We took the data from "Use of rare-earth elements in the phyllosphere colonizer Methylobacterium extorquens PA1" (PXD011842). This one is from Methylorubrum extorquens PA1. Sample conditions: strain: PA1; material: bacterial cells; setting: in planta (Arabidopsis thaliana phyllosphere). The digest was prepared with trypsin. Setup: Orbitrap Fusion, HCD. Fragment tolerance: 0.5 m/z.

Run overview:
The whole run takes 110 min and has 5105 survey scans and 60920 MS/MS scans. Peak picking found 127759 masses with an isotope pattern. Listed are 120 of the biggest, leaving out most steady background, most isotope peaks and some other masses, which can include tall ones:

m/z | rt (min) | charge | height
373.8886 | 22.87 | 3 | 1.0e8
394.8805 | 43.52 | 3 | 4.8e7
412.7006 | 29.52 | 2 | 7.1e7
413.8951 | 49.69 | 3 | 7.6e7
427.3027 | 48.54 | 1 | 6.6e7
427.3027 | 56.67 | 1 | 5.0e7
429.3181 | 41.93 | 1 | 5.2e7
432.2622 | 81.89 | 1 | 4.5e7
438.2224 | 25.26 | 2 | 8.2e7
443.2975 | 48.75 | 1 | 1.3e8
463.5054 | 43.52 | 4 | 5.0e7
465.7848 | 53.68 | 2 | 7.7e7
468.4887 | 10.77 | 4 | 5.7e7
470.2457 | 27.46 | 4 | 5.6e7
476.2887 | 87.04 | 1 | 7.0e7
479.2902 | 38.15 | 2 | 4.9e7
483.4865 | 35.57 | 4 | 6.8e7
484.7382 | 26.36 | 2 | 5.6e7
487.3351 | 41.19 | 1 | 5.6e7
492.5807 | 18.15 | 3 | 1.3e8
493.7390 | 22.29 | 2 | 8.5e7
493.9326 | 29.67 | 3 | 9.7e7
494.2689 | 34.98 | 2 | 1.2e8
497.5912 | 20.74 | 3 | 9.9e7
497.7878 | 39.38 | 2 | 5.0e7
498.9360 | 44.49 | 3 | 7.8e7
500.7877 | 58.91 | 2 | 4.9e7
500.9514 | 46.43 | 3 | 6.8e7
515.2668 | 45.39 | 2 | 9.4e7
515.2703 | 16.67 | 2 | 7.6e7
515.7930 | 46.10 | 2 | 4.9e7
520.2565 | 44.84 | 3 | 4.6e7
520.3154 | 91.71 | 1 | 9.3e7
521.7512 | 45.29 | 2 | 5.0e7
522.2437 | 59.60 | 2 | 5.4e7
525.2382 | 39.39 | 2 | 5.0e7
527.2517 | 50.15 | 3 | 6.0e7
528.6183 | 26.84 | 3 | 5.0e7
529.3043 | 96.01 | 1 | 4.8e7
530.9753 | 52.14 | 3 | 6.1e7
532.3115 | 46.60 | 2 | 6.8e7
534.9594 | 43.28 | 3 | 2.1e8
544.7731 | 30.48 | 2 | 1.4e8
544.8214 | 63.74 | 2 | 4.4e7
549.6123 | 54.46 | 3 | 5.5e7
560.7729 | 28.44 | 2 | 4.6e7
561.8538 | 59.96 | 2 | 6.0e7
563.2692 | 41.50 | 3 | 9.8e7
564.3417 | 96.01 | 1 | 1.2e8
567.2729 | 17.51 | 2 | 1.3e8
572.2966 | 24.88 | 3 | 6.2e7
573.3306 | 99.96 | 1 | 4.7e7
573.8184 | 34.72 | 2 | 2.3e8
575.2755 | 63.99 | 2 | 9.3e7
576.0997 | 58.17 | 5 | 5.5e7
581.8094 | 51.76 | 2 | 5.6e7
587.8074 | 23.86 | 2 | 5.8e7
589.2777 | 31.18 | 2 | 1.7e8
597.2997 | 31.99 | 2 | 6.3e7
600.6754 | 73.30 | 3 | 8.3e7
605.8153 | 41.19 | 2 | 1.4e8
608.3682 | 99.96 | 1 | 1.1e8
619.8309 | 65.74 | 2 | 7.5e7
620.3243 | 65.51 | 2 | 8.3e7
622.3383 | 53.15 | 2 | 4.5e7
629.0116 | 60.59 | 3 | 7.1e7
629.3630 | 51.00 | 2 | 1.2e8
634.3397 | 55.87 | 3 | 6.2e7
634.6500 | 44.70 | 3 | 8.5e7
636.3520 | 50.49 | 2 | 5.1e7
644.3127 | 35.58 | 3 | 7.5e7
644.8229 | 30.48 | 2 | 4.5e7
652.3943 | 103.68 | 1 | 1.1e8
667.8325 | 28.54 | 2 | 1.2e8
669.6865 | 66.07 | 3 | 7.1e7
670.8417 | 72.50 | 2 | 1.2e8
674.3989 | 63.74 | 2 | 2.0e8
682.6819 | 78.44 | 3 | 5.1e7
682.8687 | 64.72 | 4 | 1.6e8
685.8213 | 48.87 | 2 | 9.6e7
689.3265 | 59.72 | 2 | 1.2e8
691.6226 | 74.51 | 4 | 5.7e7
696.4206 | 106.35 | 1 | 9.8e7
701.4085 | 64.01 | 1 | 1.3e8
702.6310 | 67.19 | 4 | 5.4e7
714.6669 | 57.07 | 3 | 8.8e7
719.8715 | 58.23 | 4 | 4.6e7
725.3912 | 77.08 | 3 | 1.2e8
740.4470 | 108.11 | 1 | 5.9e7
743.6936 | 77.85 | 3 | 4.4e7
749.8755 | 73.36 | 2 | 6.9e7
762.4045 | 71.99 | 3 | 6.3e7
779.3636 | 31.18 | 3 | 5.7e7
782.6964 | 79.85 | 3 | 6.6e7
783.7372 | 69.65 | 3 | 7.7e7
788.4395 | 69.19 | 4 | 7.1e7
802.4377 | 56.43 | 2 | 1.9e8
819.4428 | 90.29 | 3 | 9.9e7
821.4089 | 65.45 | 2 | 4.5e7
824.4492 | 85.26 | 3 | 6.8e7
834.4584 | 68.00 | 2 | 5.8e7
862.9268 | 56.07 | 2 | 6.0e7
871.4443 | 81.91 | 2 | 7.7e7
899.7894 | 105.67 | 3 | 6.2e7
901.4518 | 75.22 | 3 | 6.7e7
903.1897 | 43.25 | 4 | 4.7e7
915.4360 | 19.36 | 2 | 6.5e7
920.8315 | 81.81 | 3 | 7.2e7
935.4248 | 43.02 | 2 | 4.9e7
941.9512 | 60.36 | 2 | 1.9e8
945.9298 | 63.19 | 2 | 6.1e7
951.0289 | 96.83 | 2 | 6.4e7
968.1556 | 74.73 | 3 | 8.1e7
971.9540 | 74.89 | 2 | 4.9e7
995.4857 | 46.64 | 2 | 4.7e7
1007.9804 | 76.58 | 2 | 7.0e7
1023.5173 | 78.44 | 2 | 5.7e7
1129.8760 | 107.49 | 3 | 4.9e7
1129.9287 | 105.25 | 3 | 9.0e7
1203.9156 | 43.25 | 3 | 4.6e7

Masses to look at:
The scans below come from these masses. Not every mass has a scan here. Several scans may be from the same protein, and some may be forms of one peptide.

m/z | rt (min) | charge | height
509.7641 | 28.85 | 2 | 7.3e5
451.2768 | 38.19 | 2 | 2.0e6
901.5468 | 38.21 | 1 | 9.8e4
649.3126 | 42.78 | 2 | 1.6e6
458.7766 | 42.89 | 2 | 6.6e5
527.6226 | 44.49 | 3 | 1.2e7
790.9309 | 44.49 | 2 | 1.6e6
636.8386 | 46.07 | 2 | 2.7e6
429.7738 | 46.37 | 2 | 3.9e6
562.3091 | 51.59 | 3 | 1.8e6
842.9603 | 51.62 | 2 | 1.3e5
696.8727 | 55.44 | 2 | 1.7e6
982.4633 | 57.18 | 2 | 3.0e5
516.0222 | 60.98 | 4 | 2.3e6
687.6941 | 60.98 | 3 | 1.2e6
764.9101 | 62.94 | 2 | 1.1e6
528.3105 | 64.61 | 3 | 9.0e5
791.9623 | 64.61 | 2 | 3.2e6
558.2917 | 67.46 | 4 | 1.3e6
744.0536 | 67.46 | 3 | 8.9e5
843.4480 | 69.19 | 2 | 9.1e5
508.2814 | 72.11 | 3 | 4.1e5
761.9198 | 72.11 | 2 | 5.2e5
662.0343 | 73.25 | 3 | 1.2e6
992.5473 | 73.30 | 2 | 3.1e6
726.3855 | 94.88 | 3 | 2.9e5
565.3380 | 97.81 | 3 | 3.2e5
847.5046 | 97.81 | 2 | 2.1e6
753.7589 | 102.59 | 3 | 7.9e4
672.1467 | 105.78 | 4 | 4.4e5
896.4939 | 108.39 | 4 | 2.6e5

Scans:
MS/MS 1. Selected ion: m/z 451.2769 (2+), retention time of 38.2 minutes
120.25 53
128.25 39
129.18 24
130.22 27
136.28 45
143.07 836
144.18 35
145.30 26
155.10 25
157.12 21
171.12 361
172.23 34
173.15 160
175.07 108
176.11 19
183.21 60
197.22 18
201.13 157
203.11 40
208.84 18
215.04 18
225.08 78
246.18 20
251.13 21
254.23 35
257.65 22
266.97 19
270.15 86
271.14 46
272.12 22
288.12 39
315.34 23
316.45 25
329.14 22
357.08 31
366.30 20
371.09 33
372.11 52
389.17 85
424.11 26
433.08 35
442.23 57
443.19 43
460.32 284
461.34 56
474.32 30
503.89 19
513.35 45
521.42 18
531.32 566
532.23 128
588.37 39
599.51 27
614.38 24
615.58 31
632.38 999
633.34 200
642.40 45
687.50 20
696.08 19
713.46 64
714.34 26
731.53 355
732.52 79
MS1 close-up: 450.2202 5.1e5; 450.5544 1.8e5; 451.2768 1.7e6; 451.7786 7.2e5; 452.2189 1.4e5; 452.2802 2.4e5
Peak identities: y1 (175.07); y2 (288.12); y3 (389.17); y4 (460.32); y5 (531.32); y6 (632.38); y7 (731.53); b2 (171.12); b3 (270.15); y1-H2O (157.12); y7-H2O (713.46); a2 (143.07); y4 13C (461.34); y5 13C (532.23); y6 13C (633.34); y7 13C (732.52)
Likeliest peptide: GIVTAATLR [very strong]
Source protein: ABC-type nitrate/sulfonate/bicarbonate transport systems periplasmic components-like protein (Mchl_3663, B7KWC5, Methylorubrum extorquens)

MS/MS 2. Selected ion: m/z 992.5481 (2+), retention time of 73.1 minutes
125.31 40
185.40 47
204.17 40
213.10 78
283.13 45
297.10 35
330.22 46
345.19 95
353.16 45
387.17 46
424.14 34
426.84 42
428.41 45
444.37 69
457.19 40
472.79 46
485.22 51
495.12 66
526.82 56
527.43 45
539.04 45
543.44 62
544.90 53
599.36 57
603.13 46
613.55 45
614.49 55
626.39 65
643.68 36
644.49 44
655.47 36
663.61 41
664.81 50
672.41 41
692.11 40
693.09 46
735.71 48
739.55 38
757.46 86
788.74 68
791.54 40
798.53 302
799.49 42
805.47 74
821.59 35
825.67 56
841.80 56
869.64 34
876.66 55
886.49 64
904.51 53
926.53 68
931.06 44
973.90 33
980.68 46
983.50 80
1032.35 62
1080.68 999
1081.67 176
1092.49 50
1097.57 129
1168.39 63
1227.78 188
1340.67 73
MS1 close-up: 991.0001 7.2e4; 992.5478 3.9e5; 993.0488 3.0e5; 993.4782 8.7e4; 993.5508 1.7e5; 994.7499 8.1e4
Peak identities: y3 (345.19); y4 (444.37); y5 (543.44); y8 (798.53); y9 (926.53); y11 (1080.68); y12 (1227.78); y12 2+ (614.49); b2 (213.10); b5 (428.41); b8 (757.46); b9 (904.51); b4-H2O (353.16); b8-H2O (739.55); y8 13C (799.49); y11 13C (1081.67)
Likeliest peptide: LVASGSELFPGQPGTVVAVR [very strong]
Source protein: ABC-type nitrate/sulfonate/bicarbonate transport systems periplasmic components-like protein (Mchl_3663, B7KWC5, Methylorubrum extorquens)

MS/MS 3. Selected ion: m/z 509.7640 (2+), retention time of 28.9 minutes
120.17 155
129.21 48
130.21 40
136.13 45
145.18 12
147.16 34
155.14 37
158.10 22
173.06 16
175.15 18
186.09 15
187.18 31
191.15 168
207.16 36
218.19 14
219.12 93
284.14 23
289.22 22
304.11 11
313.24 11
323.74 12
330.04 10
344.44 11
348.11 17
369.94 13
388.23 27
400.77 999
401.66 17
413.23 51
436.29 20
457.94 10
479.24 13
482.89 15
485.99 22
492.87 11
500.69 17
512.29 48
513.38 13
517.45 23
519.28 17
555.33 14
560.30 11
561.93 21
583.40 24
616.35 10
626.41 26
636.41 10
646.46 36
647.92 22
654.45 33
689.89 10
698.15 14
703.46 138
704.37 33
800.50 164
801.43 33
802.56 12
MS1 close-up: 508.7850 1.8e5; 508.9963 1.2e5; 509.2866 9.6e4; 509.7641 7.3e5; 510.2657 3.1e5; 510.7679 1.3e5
Peak identities: y1 (147.16); y3 (289.22); y4 (388.23); y5 (517.45); y6 (646.46); y7 (703.46); y8 (800.50); y8 2+ (400.77); b2 (219.12); b8 (801.43); y1-H2O (129.21); a2 (191.15); y7 13C (704.37); b8 13C (802.56)
Likeliest peptide: FAPGEEVAAK [very strong]
Source protein: Urease accessory protein UreE (ureE, B7KRX9, Methylorubrum extorquens)

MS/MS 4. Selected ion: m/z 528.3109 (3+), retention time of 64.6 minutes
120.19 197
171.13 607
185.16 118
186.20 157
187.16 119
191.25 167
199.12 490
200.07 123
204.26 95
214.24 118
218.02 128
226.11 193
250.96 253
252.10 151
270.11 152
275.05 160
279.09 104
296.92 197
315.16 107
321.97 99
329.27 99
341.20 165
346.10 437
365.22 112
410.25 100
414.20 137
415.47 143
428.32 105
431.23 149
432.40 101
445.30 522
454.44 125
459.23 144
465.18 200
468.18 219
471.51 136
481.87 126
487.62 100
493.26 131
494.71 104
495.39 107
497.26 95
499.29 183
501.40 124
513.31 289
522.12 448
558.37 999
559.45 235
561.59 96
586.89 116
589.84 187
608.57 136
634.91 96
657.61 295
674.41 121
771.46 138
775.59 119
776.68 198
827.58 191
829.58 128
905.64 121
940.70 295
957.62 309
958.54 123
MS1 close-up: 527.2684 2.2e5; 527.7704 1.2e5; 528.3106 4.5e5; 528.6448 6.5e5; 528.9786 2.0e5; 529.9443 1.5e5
Peak identities: y2 (218.02); y3 (275.05); y4 (346.10); y5 (445.30); y6 (558.37); y8 (771.46); y10 (957.62); y14 2+ (657.61); b2 (199.12); b3 (270.11); b4 (341.20); b6 (513.31); b15-H2O 2+ (674.41); a2 (171.13); y7 2+ or y4-NH3 (329.27); y6 13C (559.45); y10 13C (958.54)
Likeliest peptide: VVAATAIGENVLVAGAK [very strong]
Source protein: ABC-type nitrate/sulfonate/bicarbonate transport systems periplasmic components-like protein (Mchl_3663, B7KWC5, Methylorubrum extorquens)

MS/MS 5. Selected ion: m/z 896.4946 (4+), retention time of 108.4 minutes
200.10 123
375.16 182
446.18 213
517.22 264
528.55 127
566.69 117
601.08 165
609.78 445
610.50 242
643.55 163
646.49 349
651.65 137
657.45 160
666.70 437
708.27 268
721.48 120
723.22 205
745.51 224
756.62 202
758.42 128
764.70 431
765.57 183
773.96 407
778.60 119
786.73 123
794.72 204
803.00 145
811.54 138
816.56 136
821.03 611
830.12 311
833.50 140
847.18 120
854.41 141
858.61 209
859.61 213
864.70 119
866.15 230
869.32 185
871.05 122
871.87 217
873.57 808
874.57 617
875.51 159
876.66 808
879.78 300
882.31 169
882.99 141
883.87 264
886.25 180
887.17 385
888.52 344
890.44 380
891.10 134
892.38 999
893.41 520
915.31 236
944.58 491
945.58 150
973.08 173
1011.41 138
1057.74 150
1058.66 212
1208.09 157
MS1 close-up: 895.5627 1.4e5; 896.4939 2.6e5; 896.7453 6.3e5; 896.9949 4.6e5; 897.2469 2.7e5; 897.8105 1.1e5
Peak identities: y3 (375.16); y4 (446.18); y5 (517.22); y6 (646.49); y7 (745.51); y8 (816.56); y9 (873.57); y10 (944.58); y11 (1057.74); b6 (708.27); b8 (876.66); b11 2+ (609.78); b12 2+ (666.70); b13 2+ (723.22); b15 2+ (830.12); b17 2+ (915.31); b16 2+ or b8-H2O (858.61); precursor-H2O 4+ (892.38); y10 13C (945.58)
Likeliest peptide: EVHKVDPADVQILTLGIDAAQQAILAGAVEAATVR [very strong]
Source protein: ABC-type nitrate/sulfonate/bicarbonate transport systems periplasmic components-like protein (Mchl_3663, B7KWC5, Methylorubrum extorquens)

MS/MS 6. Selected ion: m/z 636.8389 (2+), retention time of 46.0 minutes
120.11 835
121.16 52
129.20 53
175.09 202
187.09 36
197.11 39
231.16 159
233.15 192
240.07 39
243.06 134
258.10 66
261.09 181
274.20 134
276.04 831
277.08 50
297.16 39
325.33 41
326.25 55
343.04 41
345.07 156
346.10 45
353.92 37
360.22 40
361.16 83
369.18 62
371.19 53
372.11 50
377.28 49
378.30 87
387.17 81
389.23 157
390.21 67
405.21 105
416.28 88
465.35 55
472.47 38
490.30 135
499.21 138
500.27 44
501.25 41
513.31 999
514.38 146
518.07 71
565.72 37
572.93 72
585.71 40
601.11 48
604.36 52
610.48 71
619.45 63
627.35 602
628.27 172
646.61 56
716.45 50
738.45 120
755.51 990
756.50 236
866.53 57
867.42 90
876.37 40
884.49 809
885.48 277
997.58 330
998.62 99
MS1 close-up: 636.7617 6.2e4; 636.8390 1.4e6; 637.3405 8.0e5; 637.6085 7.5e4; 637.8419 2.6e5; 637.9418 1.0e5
Peak identities: y1 (175.09); y2 (274.20); y4 (416.28); y5 (513.31); y6 (627.35); y7 (755.51); y7 2+ (378.30); y8 (884.49); y9 (997.58); y9 2+ (499.21); y10 2+ (572.93); b2 (129.20); b3 (276.04); b4 (389.23); y7-NH3 (738.45); y8-H2O (866.53); y8-NH3 (867.42); b3-H2O (258.10); b4-H2O (371.19); a4 (361.16); a5 (490.30); imm. F (120.11); y5 13C (514.38); y7 13C (756.50); y8 13C (885.48); y9 13C (998.62)
Likeliest peptide: GAFLEQNPAAVR [very strong]
Source protein: ABC-type nitrate/sulfonate/bicarbonate transport systems periplasmic components-like protein (Mchl_3663, B7KWC5, Methylorubrum extorquens)

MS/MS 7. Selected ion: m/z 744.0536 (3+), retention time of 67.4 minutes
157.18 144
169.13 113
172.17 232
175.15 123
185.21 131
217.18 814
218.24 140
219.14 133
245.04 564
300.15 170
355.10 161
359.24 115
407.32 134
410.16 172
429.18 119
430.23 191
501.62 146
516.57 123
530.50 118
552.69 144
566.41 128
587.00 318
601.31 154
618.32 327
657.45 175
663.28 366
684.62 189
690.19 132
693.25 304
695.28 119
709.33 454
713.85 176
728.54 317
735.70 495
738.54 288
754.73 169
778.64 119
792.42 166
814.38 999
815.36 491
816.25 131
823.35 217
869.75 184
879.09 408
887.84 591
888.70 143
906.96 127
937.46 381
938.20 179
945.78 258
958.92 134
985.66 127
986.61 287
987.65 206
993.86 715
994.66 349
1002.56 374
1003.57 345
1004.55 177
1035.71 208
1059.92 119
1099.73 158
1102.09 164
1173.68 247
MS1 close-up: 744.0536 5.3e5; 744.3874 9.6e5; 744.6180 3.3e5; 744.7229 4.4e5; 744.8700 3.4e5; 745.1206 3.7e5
Peak identities: y1 (175.15); y4 (618.32); y5 2+ (359.24); y6 (814.38); y8 (986.61); y9 (1099.73); y13 2+ (754.73); y14 2+ (823.35); y15 2+ (887.84); y17 2+ (993.86); b2 (245.04); b10 2+ (566.41); b13 2+ (709.33); y1-H2O (157.18); y4-NH3 (601.31); a2 (217.18); b8 or y16 2+ (937.46); y6 13C (815.36); y8 13C (987.65)
Likeliest peptide: MILVEHTLGHLGDPVWQER [very strong]
Source protein: Urease accessory protein UreE (ureE, B7KRX9, Methylorubrum extorquens)

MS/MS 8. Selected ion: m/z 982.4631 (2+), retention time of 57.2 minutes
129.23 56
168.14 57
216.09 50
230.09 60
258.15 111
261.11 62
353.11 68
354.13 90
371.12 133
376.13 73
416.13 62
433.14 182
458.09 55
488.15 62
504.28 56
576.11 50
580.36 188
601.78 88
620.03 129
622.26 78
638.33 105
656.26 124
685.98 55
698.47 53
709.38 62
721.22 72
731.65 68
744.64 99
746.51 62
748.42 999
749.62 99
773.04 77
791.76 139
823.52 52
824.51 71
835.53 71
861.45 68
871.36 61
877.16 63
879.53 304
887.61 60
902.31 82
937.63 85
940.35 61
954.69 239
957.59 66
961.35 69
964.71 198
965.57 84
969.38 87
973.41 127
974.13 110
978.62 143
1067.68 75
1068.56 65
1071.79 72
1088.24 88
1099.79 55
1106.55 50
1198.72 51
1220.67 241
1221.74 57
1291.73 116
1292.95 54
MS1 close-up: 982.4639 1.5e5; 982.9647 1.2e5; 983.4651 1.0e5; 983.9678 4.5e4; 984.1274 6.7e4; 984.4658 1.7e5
Peak identities: y2 (261.11); y3 (376.13); y4 (433.14); y5 (580.36); y7 (748.42); y8 (879.53); y9 (978.62); y10 (1106.55); y11 (1220.67); y12 (1291.73); b2 (258.15); y1-H2O (129.23); y8-H2O (861.45); b3-NH3 (354.13); b6-NH3 (656.26); b10-H2O (1067.68); b11-H2O (1198.72); precursor-H2O 2+ (973.41); y7 13C (749.62); y11 13C (1221.74)
Likeliest peptide: QEISNTANQVMPAFGDNK [very strong]
Source protein: C-type cytochrome (BK022_03750, A0A1S1P997, Methylorubrum extorquens)

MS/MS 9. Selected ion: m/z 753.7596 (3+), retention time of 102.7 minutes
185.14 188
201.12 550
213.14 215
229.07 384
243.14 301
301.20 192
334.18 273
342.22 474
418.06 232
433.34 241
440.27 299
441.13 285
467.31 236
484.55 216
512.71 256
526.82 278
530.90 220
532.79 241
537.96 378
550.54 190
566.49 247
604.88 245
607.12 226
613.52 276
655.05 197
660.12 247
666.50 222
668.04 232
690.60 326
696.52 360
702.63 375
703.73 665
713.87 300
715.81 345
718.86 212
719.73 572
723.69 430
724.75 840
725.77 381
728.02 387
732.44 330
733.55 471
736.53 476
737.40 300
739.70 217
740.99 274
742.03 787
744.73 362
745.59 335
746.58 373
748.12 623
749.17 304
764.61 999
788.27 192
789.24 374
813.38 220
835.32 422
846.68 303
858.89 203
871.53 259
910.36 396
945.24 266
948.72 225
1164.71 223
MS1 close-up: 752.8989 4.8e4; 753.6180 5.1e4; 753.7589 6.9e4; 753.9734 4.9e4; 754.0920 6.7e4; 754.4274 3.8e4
Peak identities: y5 2+ (334.18); y6 (764.61); y7 (835.32); y8 (948.72); y10 (1164.71); y12 2+ (668.04); y13 2+ (732.44); y14 2+ (789.24); y16 2+ (910.36); y16 3+ (607.12); b2 (229.07); b3 (342.22); a2 (201.12)
Likeliest peptide: EVLVIELEGLESLAPHEILR [very strong]
Source protein: Urease accessory protein UreE (ureE, B7KRX9, Methylorubrum extorquens)

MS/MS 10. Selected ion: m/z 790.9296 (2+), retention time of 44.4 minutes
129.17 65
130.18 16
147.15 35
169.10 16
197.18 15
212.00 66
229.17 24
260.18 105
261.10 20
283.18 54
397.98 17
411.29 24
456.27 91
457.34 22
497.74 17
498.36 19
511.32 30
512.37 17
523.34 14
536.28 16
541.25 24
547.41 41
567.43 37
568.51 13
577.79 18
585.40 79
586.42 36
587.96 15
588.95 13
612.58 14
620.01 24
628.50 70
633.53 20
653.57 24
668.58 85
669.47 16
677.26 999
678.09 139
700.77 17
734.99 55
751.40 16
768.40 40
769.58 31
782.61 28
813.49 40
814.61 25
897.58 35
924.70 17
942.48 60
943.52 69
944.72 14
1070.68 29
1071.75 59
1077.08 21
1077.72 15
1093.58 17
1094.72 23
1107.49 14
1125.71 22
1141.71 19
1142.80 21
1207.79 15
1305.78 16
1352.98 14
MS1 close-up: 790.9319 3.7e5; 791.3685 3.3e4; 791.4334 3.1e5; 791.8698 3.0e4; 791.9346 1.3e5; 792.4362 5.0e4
Peak identities: y1 (147.15); y2 (260.18); y4 (456.27); y5 (585.40); y7 (813.49); y8 (942.48); y9 (1070.68); y11 2+ (628.50); y12 2+ (677.26); b2 (229.17); b5 (511.32); b7 (768.40); b10 (1125.71); y1-H2O (129.17); y5-H2O (567.43); y4 13C (457.34); y5-H2O 13C (568.51); y5 13C (586.42); y7 13C (814.61)
Likeliest peptide: LDPNAKEIDEPVLK [very strong]
Source protein: C-type cytochrome (BK022_03750, A0A1S1P997, Methylorubrum extorquens)

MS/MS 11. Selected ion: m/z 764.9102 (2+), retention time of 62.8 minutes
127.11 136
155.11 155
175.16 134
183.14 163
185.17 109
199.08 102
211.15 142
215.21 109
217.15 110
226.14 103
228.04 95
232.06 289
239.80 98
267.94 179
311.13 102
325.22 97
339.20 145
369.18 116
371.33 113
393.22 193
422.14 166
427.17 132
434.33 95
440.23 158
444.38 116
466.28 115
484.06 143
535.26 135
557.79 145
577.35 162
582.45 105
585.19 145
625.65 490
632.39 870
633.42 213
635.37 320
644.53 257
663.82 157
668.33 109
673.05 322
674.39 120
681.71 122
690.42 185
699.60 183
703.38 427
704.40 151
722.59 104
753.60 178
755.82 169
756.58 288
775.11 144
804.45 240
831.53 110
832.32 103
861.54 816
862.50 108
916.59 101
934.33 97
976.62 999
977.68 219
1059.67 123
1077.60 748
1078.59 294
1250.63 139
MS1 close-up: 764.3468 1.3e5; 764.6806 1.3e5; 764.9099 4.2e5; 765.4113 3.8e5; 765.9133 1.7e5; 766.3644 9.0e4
Peak identities: y1 (175.16); y3 (393.22); y6 (632.39); y7 (703.38); y8 (804.45); y9 (861.54); y10 (976.62); y11 (1077.60); y13 2+ (644.53); y14 2+ (673.05); b2 (185.17); b4 (339.20); b7 (668.33); y13-H2O 2+ (635.37); b5-H2O (434.33); y5 or b6-H2O (535.26); precursor-H2O 2+ (755.82); y6 13C (633.42); y7 13C (704.40); y9 13C (862.50); y10 13C (977.68); y11 13C (1078.59)
Likeliest peptide: LAGPLTDGTAPAAAFR [very strong]
Source protein: ABC-type nitrate/sulfonate/bicarbonate transport systems periplasmic components-like protein (Mchl_3663, B7KWC5, Methylorubrum extorquens)

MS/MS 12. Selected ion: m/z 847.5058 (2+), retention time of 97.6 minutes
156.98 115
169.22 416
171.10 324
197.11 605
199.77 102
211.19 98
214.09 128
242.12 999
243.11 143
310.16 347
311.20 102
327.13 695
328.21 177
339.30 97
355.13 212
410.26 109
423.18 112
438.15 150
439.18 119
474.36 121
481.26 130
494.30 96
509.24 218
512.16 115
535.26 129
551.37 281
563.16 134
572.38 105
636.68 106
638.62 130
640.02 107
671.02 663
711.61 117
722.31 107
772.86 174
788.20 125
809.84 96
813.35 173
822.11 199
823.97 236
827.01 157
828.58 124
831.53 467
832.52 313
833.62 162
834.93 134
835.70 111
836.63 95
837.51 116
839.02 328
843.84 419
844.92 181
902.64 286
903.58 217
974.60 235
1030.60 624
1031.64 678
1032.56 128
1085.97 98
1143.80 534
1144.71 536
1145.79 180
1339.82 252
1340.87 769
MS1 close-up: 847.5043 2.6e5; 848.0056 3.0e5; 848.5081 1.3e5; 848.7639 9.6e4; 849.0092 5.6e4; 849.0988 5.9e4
Peak identities: y4 (474.36); y7 (831.53); y8 (902.64); y10 (1030.60); y11 (1143.80); y11 2+ (572.38); y13 (1339.82); b2 (171.10); b3 (242.12); b4 (355.13); b6 (551.37); a3 (214.09); y7 13C (832.52)
Likeliest peptide: IGAIPVLGAAPLFVAER [very strong]
Source protein: ABC-type nitrate/sulfonate/bicarbonate transport systems periplasmic components-like protein (Mchl_3663, B7KWC5, Methylorubrum extorquens)

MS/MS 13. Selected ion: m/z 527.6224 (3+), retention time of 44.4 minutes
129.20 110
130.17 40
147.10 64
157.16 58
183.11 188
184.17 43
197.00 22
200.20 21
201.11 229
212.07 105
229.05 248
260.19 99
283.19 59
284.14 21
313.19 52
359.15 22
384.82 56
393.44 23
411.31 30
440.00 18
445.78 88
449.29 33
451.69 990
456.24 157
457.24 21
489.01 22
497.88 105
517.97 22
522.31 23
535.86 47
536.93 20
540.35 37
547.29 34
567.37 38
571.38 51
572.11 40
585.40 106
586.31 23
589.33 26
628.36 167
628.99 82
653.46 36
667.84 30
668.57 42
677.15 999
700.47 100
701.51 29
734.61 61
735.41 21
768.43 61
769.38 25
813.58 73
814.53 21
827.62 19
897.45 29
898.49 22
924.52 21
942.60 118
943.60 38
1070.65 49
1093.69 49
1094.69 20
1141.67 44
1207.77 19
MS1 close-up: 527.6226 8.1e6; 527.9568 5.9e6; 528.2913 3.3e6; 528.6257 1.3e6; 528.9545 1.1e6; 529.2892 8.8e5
The same neutral mass as scan 10, at another charge and at about the same time. Shared peaks include scan 10's y2, y4, y5, y7, y8, y9, y11 2+ and y12 2+.
Peak identities: y1 (147.10); y2 (260.19); y4 (456.24); y5 (585.40); y6 (700.47); y7 (813.58); y8 (942.60); y9 (1070.65); y9 2+ (535.86); y10 (1141.67); y10 2+ (571.38); y11 2+ (628.36); y12 2+ (677.15); y12 3+ (451.69); y13 2+ (734.61); b7 (768.43); b7 2+ (384.82); y1-H2O (129.20); y5-H2O (567.37); y8-H2O (924.52); y12-H2O 3+ (445.78); a2 (201.11); b2 or y4 2+ (229.05); y4 13C (457.24); y5 13C (586.31); y6 13C (701.51); b7 13C (769.38); y7 13C (814.53); y8 13C (943.60)
Likeliest peptide: LDPNAKEIDEPVLK [very strong]
Source protein: C-type cytochrome (BK022_03750, A0A1S1P997, Methylorubrum extorquens)

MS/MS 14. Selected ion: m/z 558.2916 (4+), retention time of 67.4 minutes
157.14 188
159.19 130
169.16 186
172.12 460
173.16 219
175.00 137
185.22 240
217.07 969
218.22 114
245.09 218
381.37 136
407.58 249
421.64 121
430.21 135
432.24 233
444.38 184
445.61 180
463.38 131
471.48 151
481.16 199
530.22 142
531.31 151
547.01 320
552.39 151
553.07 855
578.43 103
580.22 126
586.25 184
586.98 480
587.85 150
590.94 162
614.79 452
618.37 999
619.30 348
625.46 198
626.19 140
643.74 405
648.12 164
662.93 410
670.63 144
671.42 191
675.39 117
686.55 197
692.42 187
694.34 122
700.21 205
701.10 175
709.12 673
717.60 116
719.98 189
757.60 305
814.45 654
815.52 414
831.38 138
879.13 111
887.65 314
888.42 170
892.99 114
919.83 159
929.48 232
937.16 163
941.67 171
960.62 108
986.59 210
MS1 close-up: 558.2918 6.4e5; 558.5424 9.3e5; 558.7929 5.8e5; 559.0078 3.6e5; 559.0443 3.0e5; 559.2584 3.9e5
The same neutral mass as scan 7, at another charge and at about the same time. Recurring here: scan 7's b2, b13 2+, y1, y4, y6, y8 and y15 2+.
Peak identities: y1 (175.00); y3 (432.24); y4 (618.37); y6 (814.45); y7 (929.48); y8 (986.59); y15 2+ (887.65); y16 2+ (937.16); y17 3+ (662.93); b2 (245.09); b13 2+ (709.12); b14 2+ (757.60); y1-H2O (157.14); a2 (217.07); imm. W (159.19); y4 13C (619.30); y6 13C (815.52)
Likeliest peptide: MILVEHTLGHLGDPVWQER [very strong]
Source protein: Urease accessory protein UreE (ureE, B7KRX9, Methylorubrum extorquens)

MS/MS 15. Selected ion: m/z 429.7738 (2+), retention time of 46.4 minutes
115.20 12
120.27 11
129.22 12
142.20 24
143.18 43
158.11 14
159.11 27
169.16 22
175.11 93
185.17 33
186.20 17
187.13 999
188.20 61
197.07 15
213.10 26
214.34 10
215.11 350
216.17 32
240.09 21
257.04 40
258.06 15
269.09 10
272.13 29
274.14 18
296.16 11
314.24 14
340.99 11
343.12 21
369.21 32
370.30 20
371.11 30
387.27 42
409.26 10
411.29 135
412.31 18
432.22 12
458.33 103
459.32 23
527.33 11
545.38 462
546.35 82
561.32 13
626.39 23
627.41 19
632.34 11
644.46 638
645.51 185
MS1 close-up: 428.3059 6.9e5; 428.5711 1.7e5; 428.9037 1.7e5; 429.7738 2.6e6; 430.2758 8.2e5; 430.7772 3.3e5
Peak identities: y1 (175.11); y3 (387.27); y4 (458.33); y5 (545.38); y6 (644.46); b2 (215.11); y3-H2O (369.21); y6-H2O (626.39); a2 (187.13); y4 13C (459.32); y5 13C (546.35); y6 13C (645.51)
Likeliest peptide: TLVSAIVR [very strong]
Source protein: ABC-type nitrate/sulfonate/bicarbonate transport systems periplasmic components-like protein (Mchl_3663, B7KWC5, Methylorubrum extorquens)

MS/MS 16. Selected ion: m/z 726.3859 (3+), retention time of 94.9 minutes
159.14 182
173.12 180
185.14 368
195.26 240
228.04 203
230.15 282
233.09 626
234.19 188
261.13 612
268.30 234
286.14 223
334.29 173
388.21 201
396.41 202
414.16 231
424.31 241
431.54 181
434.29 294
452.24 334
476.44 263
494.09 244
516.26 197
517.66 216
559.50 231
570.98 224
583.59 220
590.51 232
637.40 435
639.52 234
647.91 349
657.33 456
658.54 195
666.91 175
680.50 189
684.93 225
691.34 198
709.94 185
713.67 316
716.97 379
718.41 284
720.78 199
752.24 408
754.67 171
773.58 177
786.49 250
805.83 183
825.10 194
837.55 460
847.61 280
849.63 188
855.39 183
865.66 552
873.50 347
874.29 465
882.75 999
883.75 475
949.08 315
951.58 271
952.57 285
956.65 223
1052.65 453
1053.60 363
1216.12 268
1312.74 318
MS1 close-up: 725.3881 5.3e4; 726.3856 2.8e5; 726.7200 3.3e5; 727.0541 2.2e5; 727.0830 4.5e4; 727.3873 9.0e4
Peak identities: y4 (637.40); y6 (837.55); y7 (951.58); y7 2+ (476.44); y8 (1052.65); y10 (1312.74); y10 2+ (657.33); y11 2+ (713.67); y15 2+ (882.75); b2 (185.14); b3 (286.14); b4 (414.16); b9 (865.66); y14-H2O 2+ (825.10); b3-H2O (268.30); b9-H2O 2+ (424.31); b14-H2O 2+ (718.41); precursor-H2O 3+ (720.78); imm. W (159.14); y8 13C (1053.60)
Likeliest peptide: IATQPPGSIPYTNLSYWLR [very strong]
Source protein: ABC-type nitrate/sulfonate/bicarbonate transport systems periplasmic components-like protein (Mchl_3663, B7KWC5, Methylorubrum extorquens)

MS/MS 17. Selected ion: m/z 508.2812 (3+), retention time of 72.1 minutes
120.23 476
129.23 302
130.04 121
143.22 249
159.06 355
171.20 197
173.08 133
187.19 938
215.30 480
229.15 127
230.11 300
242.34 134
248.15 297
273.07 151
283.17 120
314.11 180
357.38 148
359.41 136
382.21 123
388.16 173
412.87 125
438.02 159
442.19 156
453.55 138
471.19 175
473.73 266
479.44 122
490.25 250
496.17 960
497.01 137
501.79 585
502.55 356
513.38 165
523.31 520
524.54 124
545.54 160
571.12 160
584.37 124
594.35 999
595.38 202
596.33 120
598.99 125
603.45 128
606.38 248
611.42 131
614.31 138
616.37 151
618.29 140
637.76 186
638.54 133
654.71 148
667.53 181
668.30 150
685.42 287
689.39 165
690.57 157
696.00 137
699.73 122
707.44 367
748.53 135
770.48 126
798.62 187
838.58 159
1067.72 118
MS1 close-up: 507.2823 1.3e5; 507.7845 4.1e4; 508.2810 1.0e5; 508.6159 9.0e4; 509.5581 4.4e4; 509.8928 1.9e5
Peak identities: y2 (248.15); y4 (523.31); y5 (594.35); y6 (707.44); y7 (838.58); y10 (1067.72); b2 (215.30); b7 (614.31); b8 (685.42); a2 (187.19); imm. F (120.23); y5 13C (595.38)
Likeliest peptide: TIVAATGAMLAFQTK [very strong]
Source protein: ABC-type nitrate/sulfonate/bicarbonate transport systems periplasmic components-like protein (Mchl_3663, B7KWC5, Methylorubrum extorquens)

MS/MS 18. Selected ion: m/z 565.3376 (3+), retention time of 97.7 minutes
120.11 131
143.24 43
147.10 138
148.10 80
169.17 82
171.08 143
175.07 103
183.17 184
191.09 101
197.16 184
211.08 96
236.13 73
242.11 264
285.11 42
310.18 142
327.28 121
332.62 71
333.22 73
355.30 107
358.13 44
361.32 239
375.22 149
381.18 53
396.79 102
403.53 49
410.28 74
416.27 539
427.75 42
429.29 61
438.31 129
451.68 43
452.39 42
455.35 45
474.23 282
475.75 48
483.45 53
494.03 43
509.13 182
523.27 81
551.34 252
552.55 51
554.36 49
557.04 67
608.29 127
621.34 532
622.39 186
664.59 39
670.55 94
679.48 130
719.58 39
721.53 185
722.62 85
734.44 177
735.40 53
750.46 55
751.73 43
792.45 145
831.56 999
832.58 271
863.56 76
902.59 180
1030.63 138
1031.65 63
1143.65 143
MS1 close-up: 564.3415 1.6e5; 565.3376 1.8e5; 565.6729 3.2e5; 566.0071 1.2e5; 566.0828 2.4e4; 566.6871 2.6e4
The same neutral mass as scan 12, in a different charge state and at about the same time. Shared peaks include that scan's b3, b4, b6, y4, y7, y8, y10 and y11.
Peak identities: y1 (175.07); y3 (375.22); y4 (474.23); y5 (621.34); y6 (734.44); y7 (831.56); y7 2+ (416.27); y8 (902.59); y8 2+ (451.68); y10 (1030.63); y11 (1143.65); y13 2+ (670.55); b2 (171.08); b3 (242.11); b4 (355.30); b5 (452.39); b6 (551.34); b7 (664.59); b8 (721.53); b8 2+ (361.32); b9 (792.45); b9 2+ (396.79); b10 (863.56); y3-NH3 (358.13); a2 (143.24); a4 (327.28); imm. F (120.11); y5 13C (622.39); b8 13C (722.62); y6 13C (735.40); y7 13C (832.58); y10 13C (1031.65)
Likeliest peptide: IGAIPVLGAAPLFVAER [very strong]
Source protein: ABC-type nitrate/sulfonate/bicarbonate transport systems periplasmic components-like protein (Mchl_3663, B7KWC5, Methylorubrum extorquens)

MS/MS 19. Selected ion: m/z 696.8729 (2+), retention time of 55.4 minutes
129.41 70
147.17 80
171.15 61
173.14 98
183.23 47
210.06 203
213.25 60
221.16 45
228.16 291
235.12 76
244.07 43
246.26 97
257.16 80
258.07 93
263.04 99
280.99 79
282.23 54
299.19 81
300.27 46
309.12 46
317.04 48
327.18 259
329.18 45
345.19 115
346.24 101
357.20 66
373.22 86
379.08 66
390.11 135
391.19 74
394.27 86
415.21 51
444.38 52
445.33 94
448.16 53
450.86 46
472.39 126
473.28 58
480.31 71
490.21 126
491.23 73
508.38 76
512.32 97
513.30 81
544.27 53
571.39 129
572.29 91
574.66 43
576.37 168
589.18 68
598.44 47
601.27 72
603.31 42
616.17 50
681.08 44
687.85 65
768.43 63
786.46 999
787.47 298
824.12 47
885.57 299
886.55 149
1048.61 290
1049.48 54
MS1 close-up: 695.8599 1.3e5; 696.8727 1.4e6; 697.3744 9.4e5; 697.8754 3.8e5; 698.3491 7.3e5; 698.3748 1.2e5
Peak identities: y1 (147.17); y3 (390.11); y5 (576.37); y7 (786.46); y8 (885.57); y9 (1048.61); b3 (246.26); b4 (345.19); b5 (508.38); y2-H2O (257.16); y3-NH3 (373.22); y7-H2O (768.43); b3-H2O (228.16); b4-H2O (327.18); b5-H2O (490.21); a5 (480.31); y7 13C (787.47); y9 13C (1049.48)
Likeliest peptide: GSTVYVPLSVDQK [very strong]
Source protein: Urease accessory protein UreE (ureE, B7KRX9, Methylorubrum extorquens)

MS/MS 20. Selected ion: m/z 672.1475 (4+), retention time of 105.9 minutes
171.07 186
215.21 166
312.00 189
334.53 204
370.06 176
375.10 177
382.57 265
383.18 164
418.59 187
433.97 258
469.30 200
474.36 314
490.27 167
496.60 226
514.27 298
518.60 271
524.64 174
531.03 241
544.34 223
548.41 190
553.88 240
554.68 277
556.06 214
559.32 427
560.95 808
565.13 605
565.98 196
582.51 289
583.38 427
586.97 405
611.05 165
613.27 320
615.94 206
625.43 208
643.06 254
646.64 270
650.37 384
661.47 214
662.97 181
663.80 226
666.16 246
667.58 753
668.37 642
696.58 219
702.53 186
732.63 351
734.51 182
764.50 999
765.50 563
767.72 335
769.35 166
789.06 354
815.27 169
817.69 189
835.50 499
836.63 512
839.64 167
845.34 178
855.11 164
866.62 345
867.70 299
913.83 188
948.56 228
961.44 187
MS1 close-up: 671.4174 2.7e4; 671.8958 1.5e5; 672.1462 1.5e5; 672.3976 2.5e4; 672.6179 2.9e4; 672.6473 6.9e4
Peak identities: y6 (764.50); y7 (835.50); y8 (948.56); y9 2+ (518.60); y13 2+ (732.63); y14 2+ (789.06); b8 (866.62); b8 2+ (433.97); b18 2+ (961.44); y6 13C (765.50)
Likeliest peptide: IALKEVLVIELEGLESLAPHEILR selected as M+1 [strong]
Source protein: Urease accessory protein UreE (ureE, B7KRX9, Methylorubrum extorquens)

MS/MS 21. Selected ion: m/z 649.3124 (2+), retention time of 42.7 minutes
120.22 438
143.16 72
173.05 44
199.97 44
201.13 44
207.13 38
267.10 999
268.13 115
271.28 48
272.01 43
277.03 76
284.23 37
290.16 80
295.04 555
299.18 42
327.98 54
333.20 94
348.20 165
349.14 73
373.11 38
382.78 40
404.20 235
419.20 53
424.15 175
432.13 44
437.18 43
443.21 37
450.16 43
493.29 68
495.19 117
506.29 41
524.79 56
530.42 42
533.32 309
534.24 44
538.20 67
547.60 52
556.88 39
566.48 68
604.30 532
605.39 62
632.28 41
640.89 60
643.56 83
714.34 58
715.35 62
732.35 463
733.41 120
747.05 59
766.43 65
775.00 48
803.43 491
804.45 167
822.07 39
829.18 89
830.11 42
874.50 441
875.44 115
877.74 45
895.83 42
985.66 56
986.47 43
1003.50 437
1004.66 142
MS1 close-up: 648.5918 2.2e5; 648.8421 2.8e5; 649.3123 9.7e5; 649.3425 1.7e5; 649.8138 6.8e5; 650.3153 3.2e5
Peak identities: y3 (333.20); y4 (404.20); y5 (533.32); y6 (604.30); y7 (732.35); y8 (803.43); y9 (874.50); y10 (1003.50); b2 (295.04); b3 (424.15); b4 (495.19); y7-H2O (714.34); y7-NH3 (715.35); b2-H2O (277.03); a2 (267.10); a5 (538.20); y5 13C (534.24); y6 13C (605.39); y7 13C (733.41); y8 13C (804.45); y9 13C (875.44); y10 13C (1004.66)
Likeliest peptide: FFEAAQAEASAR [very strong]
Source protein: ABC-type nitrate/sulfonate/bicarbonate transport systems periplasmic components-like protein (Mchl_3663, B7KWC5, Methylorubrum extorquens)

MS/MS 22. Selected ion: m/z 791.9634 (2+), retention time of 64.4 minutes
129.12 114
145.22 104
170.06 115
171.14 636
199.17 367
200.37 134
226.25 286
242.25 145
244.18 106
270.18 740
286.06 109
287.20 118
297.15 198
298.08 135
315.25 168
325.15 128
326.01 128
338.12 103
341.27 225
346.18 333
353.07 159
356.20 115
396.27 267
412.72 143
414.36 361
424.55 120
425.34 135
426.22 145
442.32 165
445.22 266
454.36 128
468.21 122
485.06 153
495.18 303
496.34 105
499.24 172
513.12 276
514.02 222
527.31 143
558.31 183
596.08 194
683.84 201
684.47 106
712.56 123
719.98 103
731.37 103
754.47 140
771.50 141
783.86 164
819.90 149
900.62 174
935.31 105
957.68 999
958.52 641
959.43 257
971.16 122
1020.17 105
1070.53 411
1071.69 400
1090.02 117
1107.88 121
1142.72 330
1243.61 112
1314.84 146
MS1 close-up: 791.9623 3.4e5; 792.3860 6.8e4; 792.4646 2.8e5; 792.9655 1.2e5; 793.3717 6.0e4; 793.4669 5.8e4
The same neutral mass as scan 4, in a different charge state and at about the same time. Shared peaks include that scan's b3, b4, b6, y4, y5, y6, y8 and y10.
Peak identities: y4 (346.18); y5 (445.22); y6 (558.31); y8 (771.50); y9 (900.62); y10 (957.68); y11 (1070.53); b2 (199.17); b3 (270.18); b4 (341.27); b5 (442.32); b6 (513.12); y1-H2O (129.12); y8-NH3 (754.47); b6-H2O (495.18); a2 (171.14); a3 (242.25); a5 (414.36); b6-H2O 13C (496.34); y10 13C (958.52)
Likeliest peptide: VVAATAIGENVLVAGAK [very strong]
Source protein: ABC-type nitrate/sulfonate/bicarbonate transport systems periplasmic components-like protein (Mchl_3663, B7KWC5, Methylorubrum extorquens)

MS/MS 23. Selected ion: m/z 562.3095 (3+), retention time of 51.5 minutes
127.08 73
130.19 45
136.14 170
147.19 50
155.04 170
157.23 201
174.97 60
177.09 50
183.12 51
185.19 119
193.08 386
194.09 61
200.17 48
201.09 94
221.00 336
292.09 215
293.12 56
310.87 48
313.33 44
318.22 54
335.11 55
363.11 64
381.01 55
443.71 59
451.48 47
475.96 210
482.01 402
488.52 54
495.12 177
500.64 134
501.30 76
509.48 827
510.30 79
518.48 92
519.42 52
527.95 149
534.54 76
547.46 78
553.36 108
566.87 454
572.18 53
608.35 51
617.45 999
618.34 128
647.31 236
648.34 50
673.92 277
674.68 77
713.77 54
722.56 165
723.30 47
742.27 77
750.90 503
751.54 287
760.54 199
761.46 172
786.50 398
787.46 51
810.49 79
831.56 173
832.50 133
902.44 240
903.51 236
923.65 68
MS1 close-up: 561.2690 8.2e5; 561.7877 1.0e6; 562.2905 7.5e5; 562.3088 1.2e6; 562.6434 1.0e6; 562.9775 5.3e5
Compared with scan 11, the neutral mass is about 156.10 Da heavier. Shared peaks include scan 11's b2 and y1. Shifted by that mass, divided by the ion's charge: that scan's y13 2+ to 722.56 (y14 2+ here), y14 2+ to 750.90 (y15 2+ here).
Peak identities: y1 (174.97); y10 2+ (509.48); y11 2+ (566.87); y12 2+ (617.45); y13 2+ (673.92); y14 2+ (722.56); y14 3+ (482.01); y15 2+ (750.90); y16 2+ (786.50); b2 (185.19); b6 (553.36); a2 or y1-H2O (157.23)
Likeliest peptide: LAGPLTDGTAPAAAFRR [very strong]
Source protein: ABC-type nitrate/sulfonate/bicarbonate transport systems periplasmic components-like protein (Mchl_3663, B7KWC5, Methylorubrum extorquens)

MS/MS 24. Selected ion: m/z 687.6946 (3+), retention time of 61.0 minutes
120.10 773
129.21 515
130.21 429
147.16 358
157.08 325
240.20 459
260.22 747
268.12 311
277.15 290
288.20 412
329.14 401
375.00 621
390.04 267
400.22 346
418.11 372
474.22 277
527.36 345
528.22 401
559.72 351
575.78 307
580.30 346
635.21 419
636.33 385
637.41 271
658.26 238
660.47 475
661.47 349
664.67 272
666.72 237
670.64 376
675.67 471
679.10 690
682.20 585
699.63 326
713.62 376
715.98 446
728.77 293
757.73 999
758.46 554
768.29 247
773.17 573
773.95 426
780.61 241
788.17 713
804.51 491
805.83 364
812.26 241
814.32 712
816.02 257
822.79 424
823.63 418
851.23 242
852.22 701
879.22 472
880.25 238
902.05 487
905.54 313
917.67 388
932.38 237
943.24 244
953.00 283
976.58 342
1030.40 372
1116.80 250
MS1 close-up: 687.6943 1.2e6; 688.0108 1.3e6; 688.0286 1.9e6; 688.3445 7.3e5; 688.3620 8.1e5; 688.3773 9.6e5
Peak identities: y1 (147.16); y2 (260.22); y5 (527.36); y6 (713.62); y10 2+ (575.78); y12 2+ (660.47); y13 2+ (728.77); y14 2+ (757.73); y15 2+ (814.32); y17 3+ (635.21); b8 2+ (400.22); b14 2+ (768.29); b16 2+ (852.22); y17-H2O 2+ (943.24); imm. F (120.10)
Likeliest peptide: ASFELGHGLGNQHWPAVIK [very strong]
Source protein: Urease accessory protein UreE (ureE, B7KRX9, Methylorubrum extorquens)

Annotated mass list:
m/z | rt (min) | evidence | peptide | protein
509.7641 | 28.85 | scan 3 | FAPGEEVAAK | ureE
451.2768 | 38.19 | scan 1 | GIVTAATLR | ABC-type nitrate/sulfonate/bicarbonate transport systems periplasmic components-like protein (B7KWC5)
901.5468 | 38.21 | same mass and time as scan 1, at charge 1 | GIVTAATLR | ABC-type nitrate/sulfonate/bicarbonate transport systems periplasmic components-like protein (B7KWC5)
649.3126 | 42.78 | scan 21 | FFEAAQAEASAR | ABC-type nitrate/sulfonate/bicarbonate transport systems periplasmic components-like protein (B7KWC5)
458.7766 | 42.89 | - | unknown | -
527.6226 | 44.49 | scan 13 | LDPNAKEIDEPVLK | C-type cytochrome (A0A1S1P997)
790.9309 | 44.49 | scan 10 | LDPNAKEIDEPVLK | C-type cytochrome (A0A1S1P997)
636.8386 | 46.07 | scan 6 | GAFLEQNPAAVR | ABC-type nitrate/sulfonate/bicarbonate transport systems periplasmic components-like protein (B7KWC5)
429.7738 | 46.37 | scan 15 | TLVSAIVR | ABC-type nitrate/sulfonate/bicarbonate transport systems periplasmic components-like protein (B7KWC5)
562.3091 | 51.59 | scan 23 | LAGPLTDGTAPAAAFRR | ABC-type nitrate/sulfonate/bicarbonate transport systems periplasmic components-like protein (B7KWC5)
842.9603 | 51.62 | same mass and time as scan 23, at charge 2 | LAGPLTDGTAPAAAFRR | ABC-type nitrate/sulfonate/bicarbonate transport systems periplasmic components-like protein (B7KWC5)
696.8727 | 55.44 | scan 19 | GSTVYVPLSVDQK | ureE
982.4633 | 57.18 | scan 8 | QEISNTANQVMPAFGDNK | C-type cytochrome (A0A1S1P997)
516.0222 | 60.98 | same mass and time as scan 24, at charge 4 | ASFELGHGLGNQHWPAVIK | ureE
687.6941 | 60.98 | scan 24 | ASFELGHGLGNQHWPAVIK | ureE
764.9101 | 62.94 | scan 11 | LAGPLTDGTAPAAAFR | ABC-type nitrate/sulfonate/bicarbonate transport systems periplasmic components-like protein (B7KWC5)
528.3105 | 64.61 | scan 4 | VVAATAIGENVLVAGAK | ABC-type nitrate/sulfonate/bicarbonate transport systems periplasmic components-like protein (B7KWC5)
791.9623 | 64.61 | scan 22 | VVAATAIGENVLVAGAK | ABC-type nitrate/sulfonate/bicarbonate transport systems periplasmic components-like protein (B7KWC5)
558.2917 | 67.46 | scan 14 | MILVEHTLGHLGDPVWQER | ureE
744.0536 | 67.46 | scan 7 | MILVEHTLGHLGDPVWQER | ureE
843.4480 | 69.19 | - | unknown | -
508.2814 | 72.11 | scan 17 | TIVAATGAMLAFQTK | ABC-type nitrate/sulfonate/bicarbonate transport systems periplasmic components-like protein (B7KWC5)
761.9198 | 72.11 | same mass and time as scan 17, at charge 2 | TIVAATGAMLAFQTK | ABC-type nitrate/sulfonate/bicarbonate transport systems periplasmic components-like protein (B7KWC5)
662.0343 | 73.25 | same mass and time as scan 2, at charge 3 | LVASGSELFPGQPGTVVAVR | ABC-type nitrate/sulfonate/bicarbonate transport systems periplasmic components-like protein (B7KWC5)
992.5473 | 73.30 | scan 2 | LVASGSELFPGQPGTVVAVR | ABC-type nitrate/sulfonate/bicarbonate transport systems periplasmic components-like protein (B7KWC5)
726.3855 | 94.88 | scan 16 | IATQPPGSIPYTNLSYWLR | ABC-type nitrate/sulfonate/bicarbonate transport systems periplasmic components-like protein (B7KWC5)
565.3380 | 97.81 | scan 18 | IGAIPVLGAAPLFVAER | ABC-type nitrate/sulfonate/bicarbonate transport systems periplasmic components-like protein (B7KWC5)
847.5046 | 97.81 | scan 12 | IGAIPVLGAAPLFVAER | ABC-type nitrate/sulfonate/bicarbonate transport systems periplasmic components-like protein (B7KWC5)
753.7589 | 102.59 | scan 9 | EVLVIELEGLESLAPHEILR | ureE
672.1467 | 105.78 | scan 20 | IALKEVLVIELEGLESLAPHEILR selected as M+1 | ureE
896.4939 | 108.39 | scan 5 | EVHKVDPADVQILTLGIDAAQQAILAGAVEAATVR | ABC-type nitrate/sulfonate/bicarbonate transport systems periplasmic components-like protein (B7KWC5)

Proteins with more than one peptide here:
- Scans 1, 2, 4, 5, 6, 11, 12, 15, 16, 17, 18, 21, 22 and 23: 12 peptides of ABC-type nitrate/sulfonate/bicarbonate transport systems periplasmic components-like protein (Mchl_3663, B7KWC5, Methylorubrum extorquens). These scans cover residues 35-51, 104-137, 148-201, 217-256, 279-287, 303-317 and 335-346 of its 346 residues.
- Scans 3, 7, 9, 14, 19, 20 and 24: 6 peptides of Urease accessory protein UreE (ureE, B7KRX9, Methylorubrum extorquens). These scans cover residues 1-19, 80-135 and 153-162 of its 217 residues.
- Scans 8, 10 and 13: 2 peptides of C-type cytochrome (BK022_03750, A0A1S1P997, Methylorubrum extorquens). These scans cover residues 40-53 and 136-153 of its 199 residues.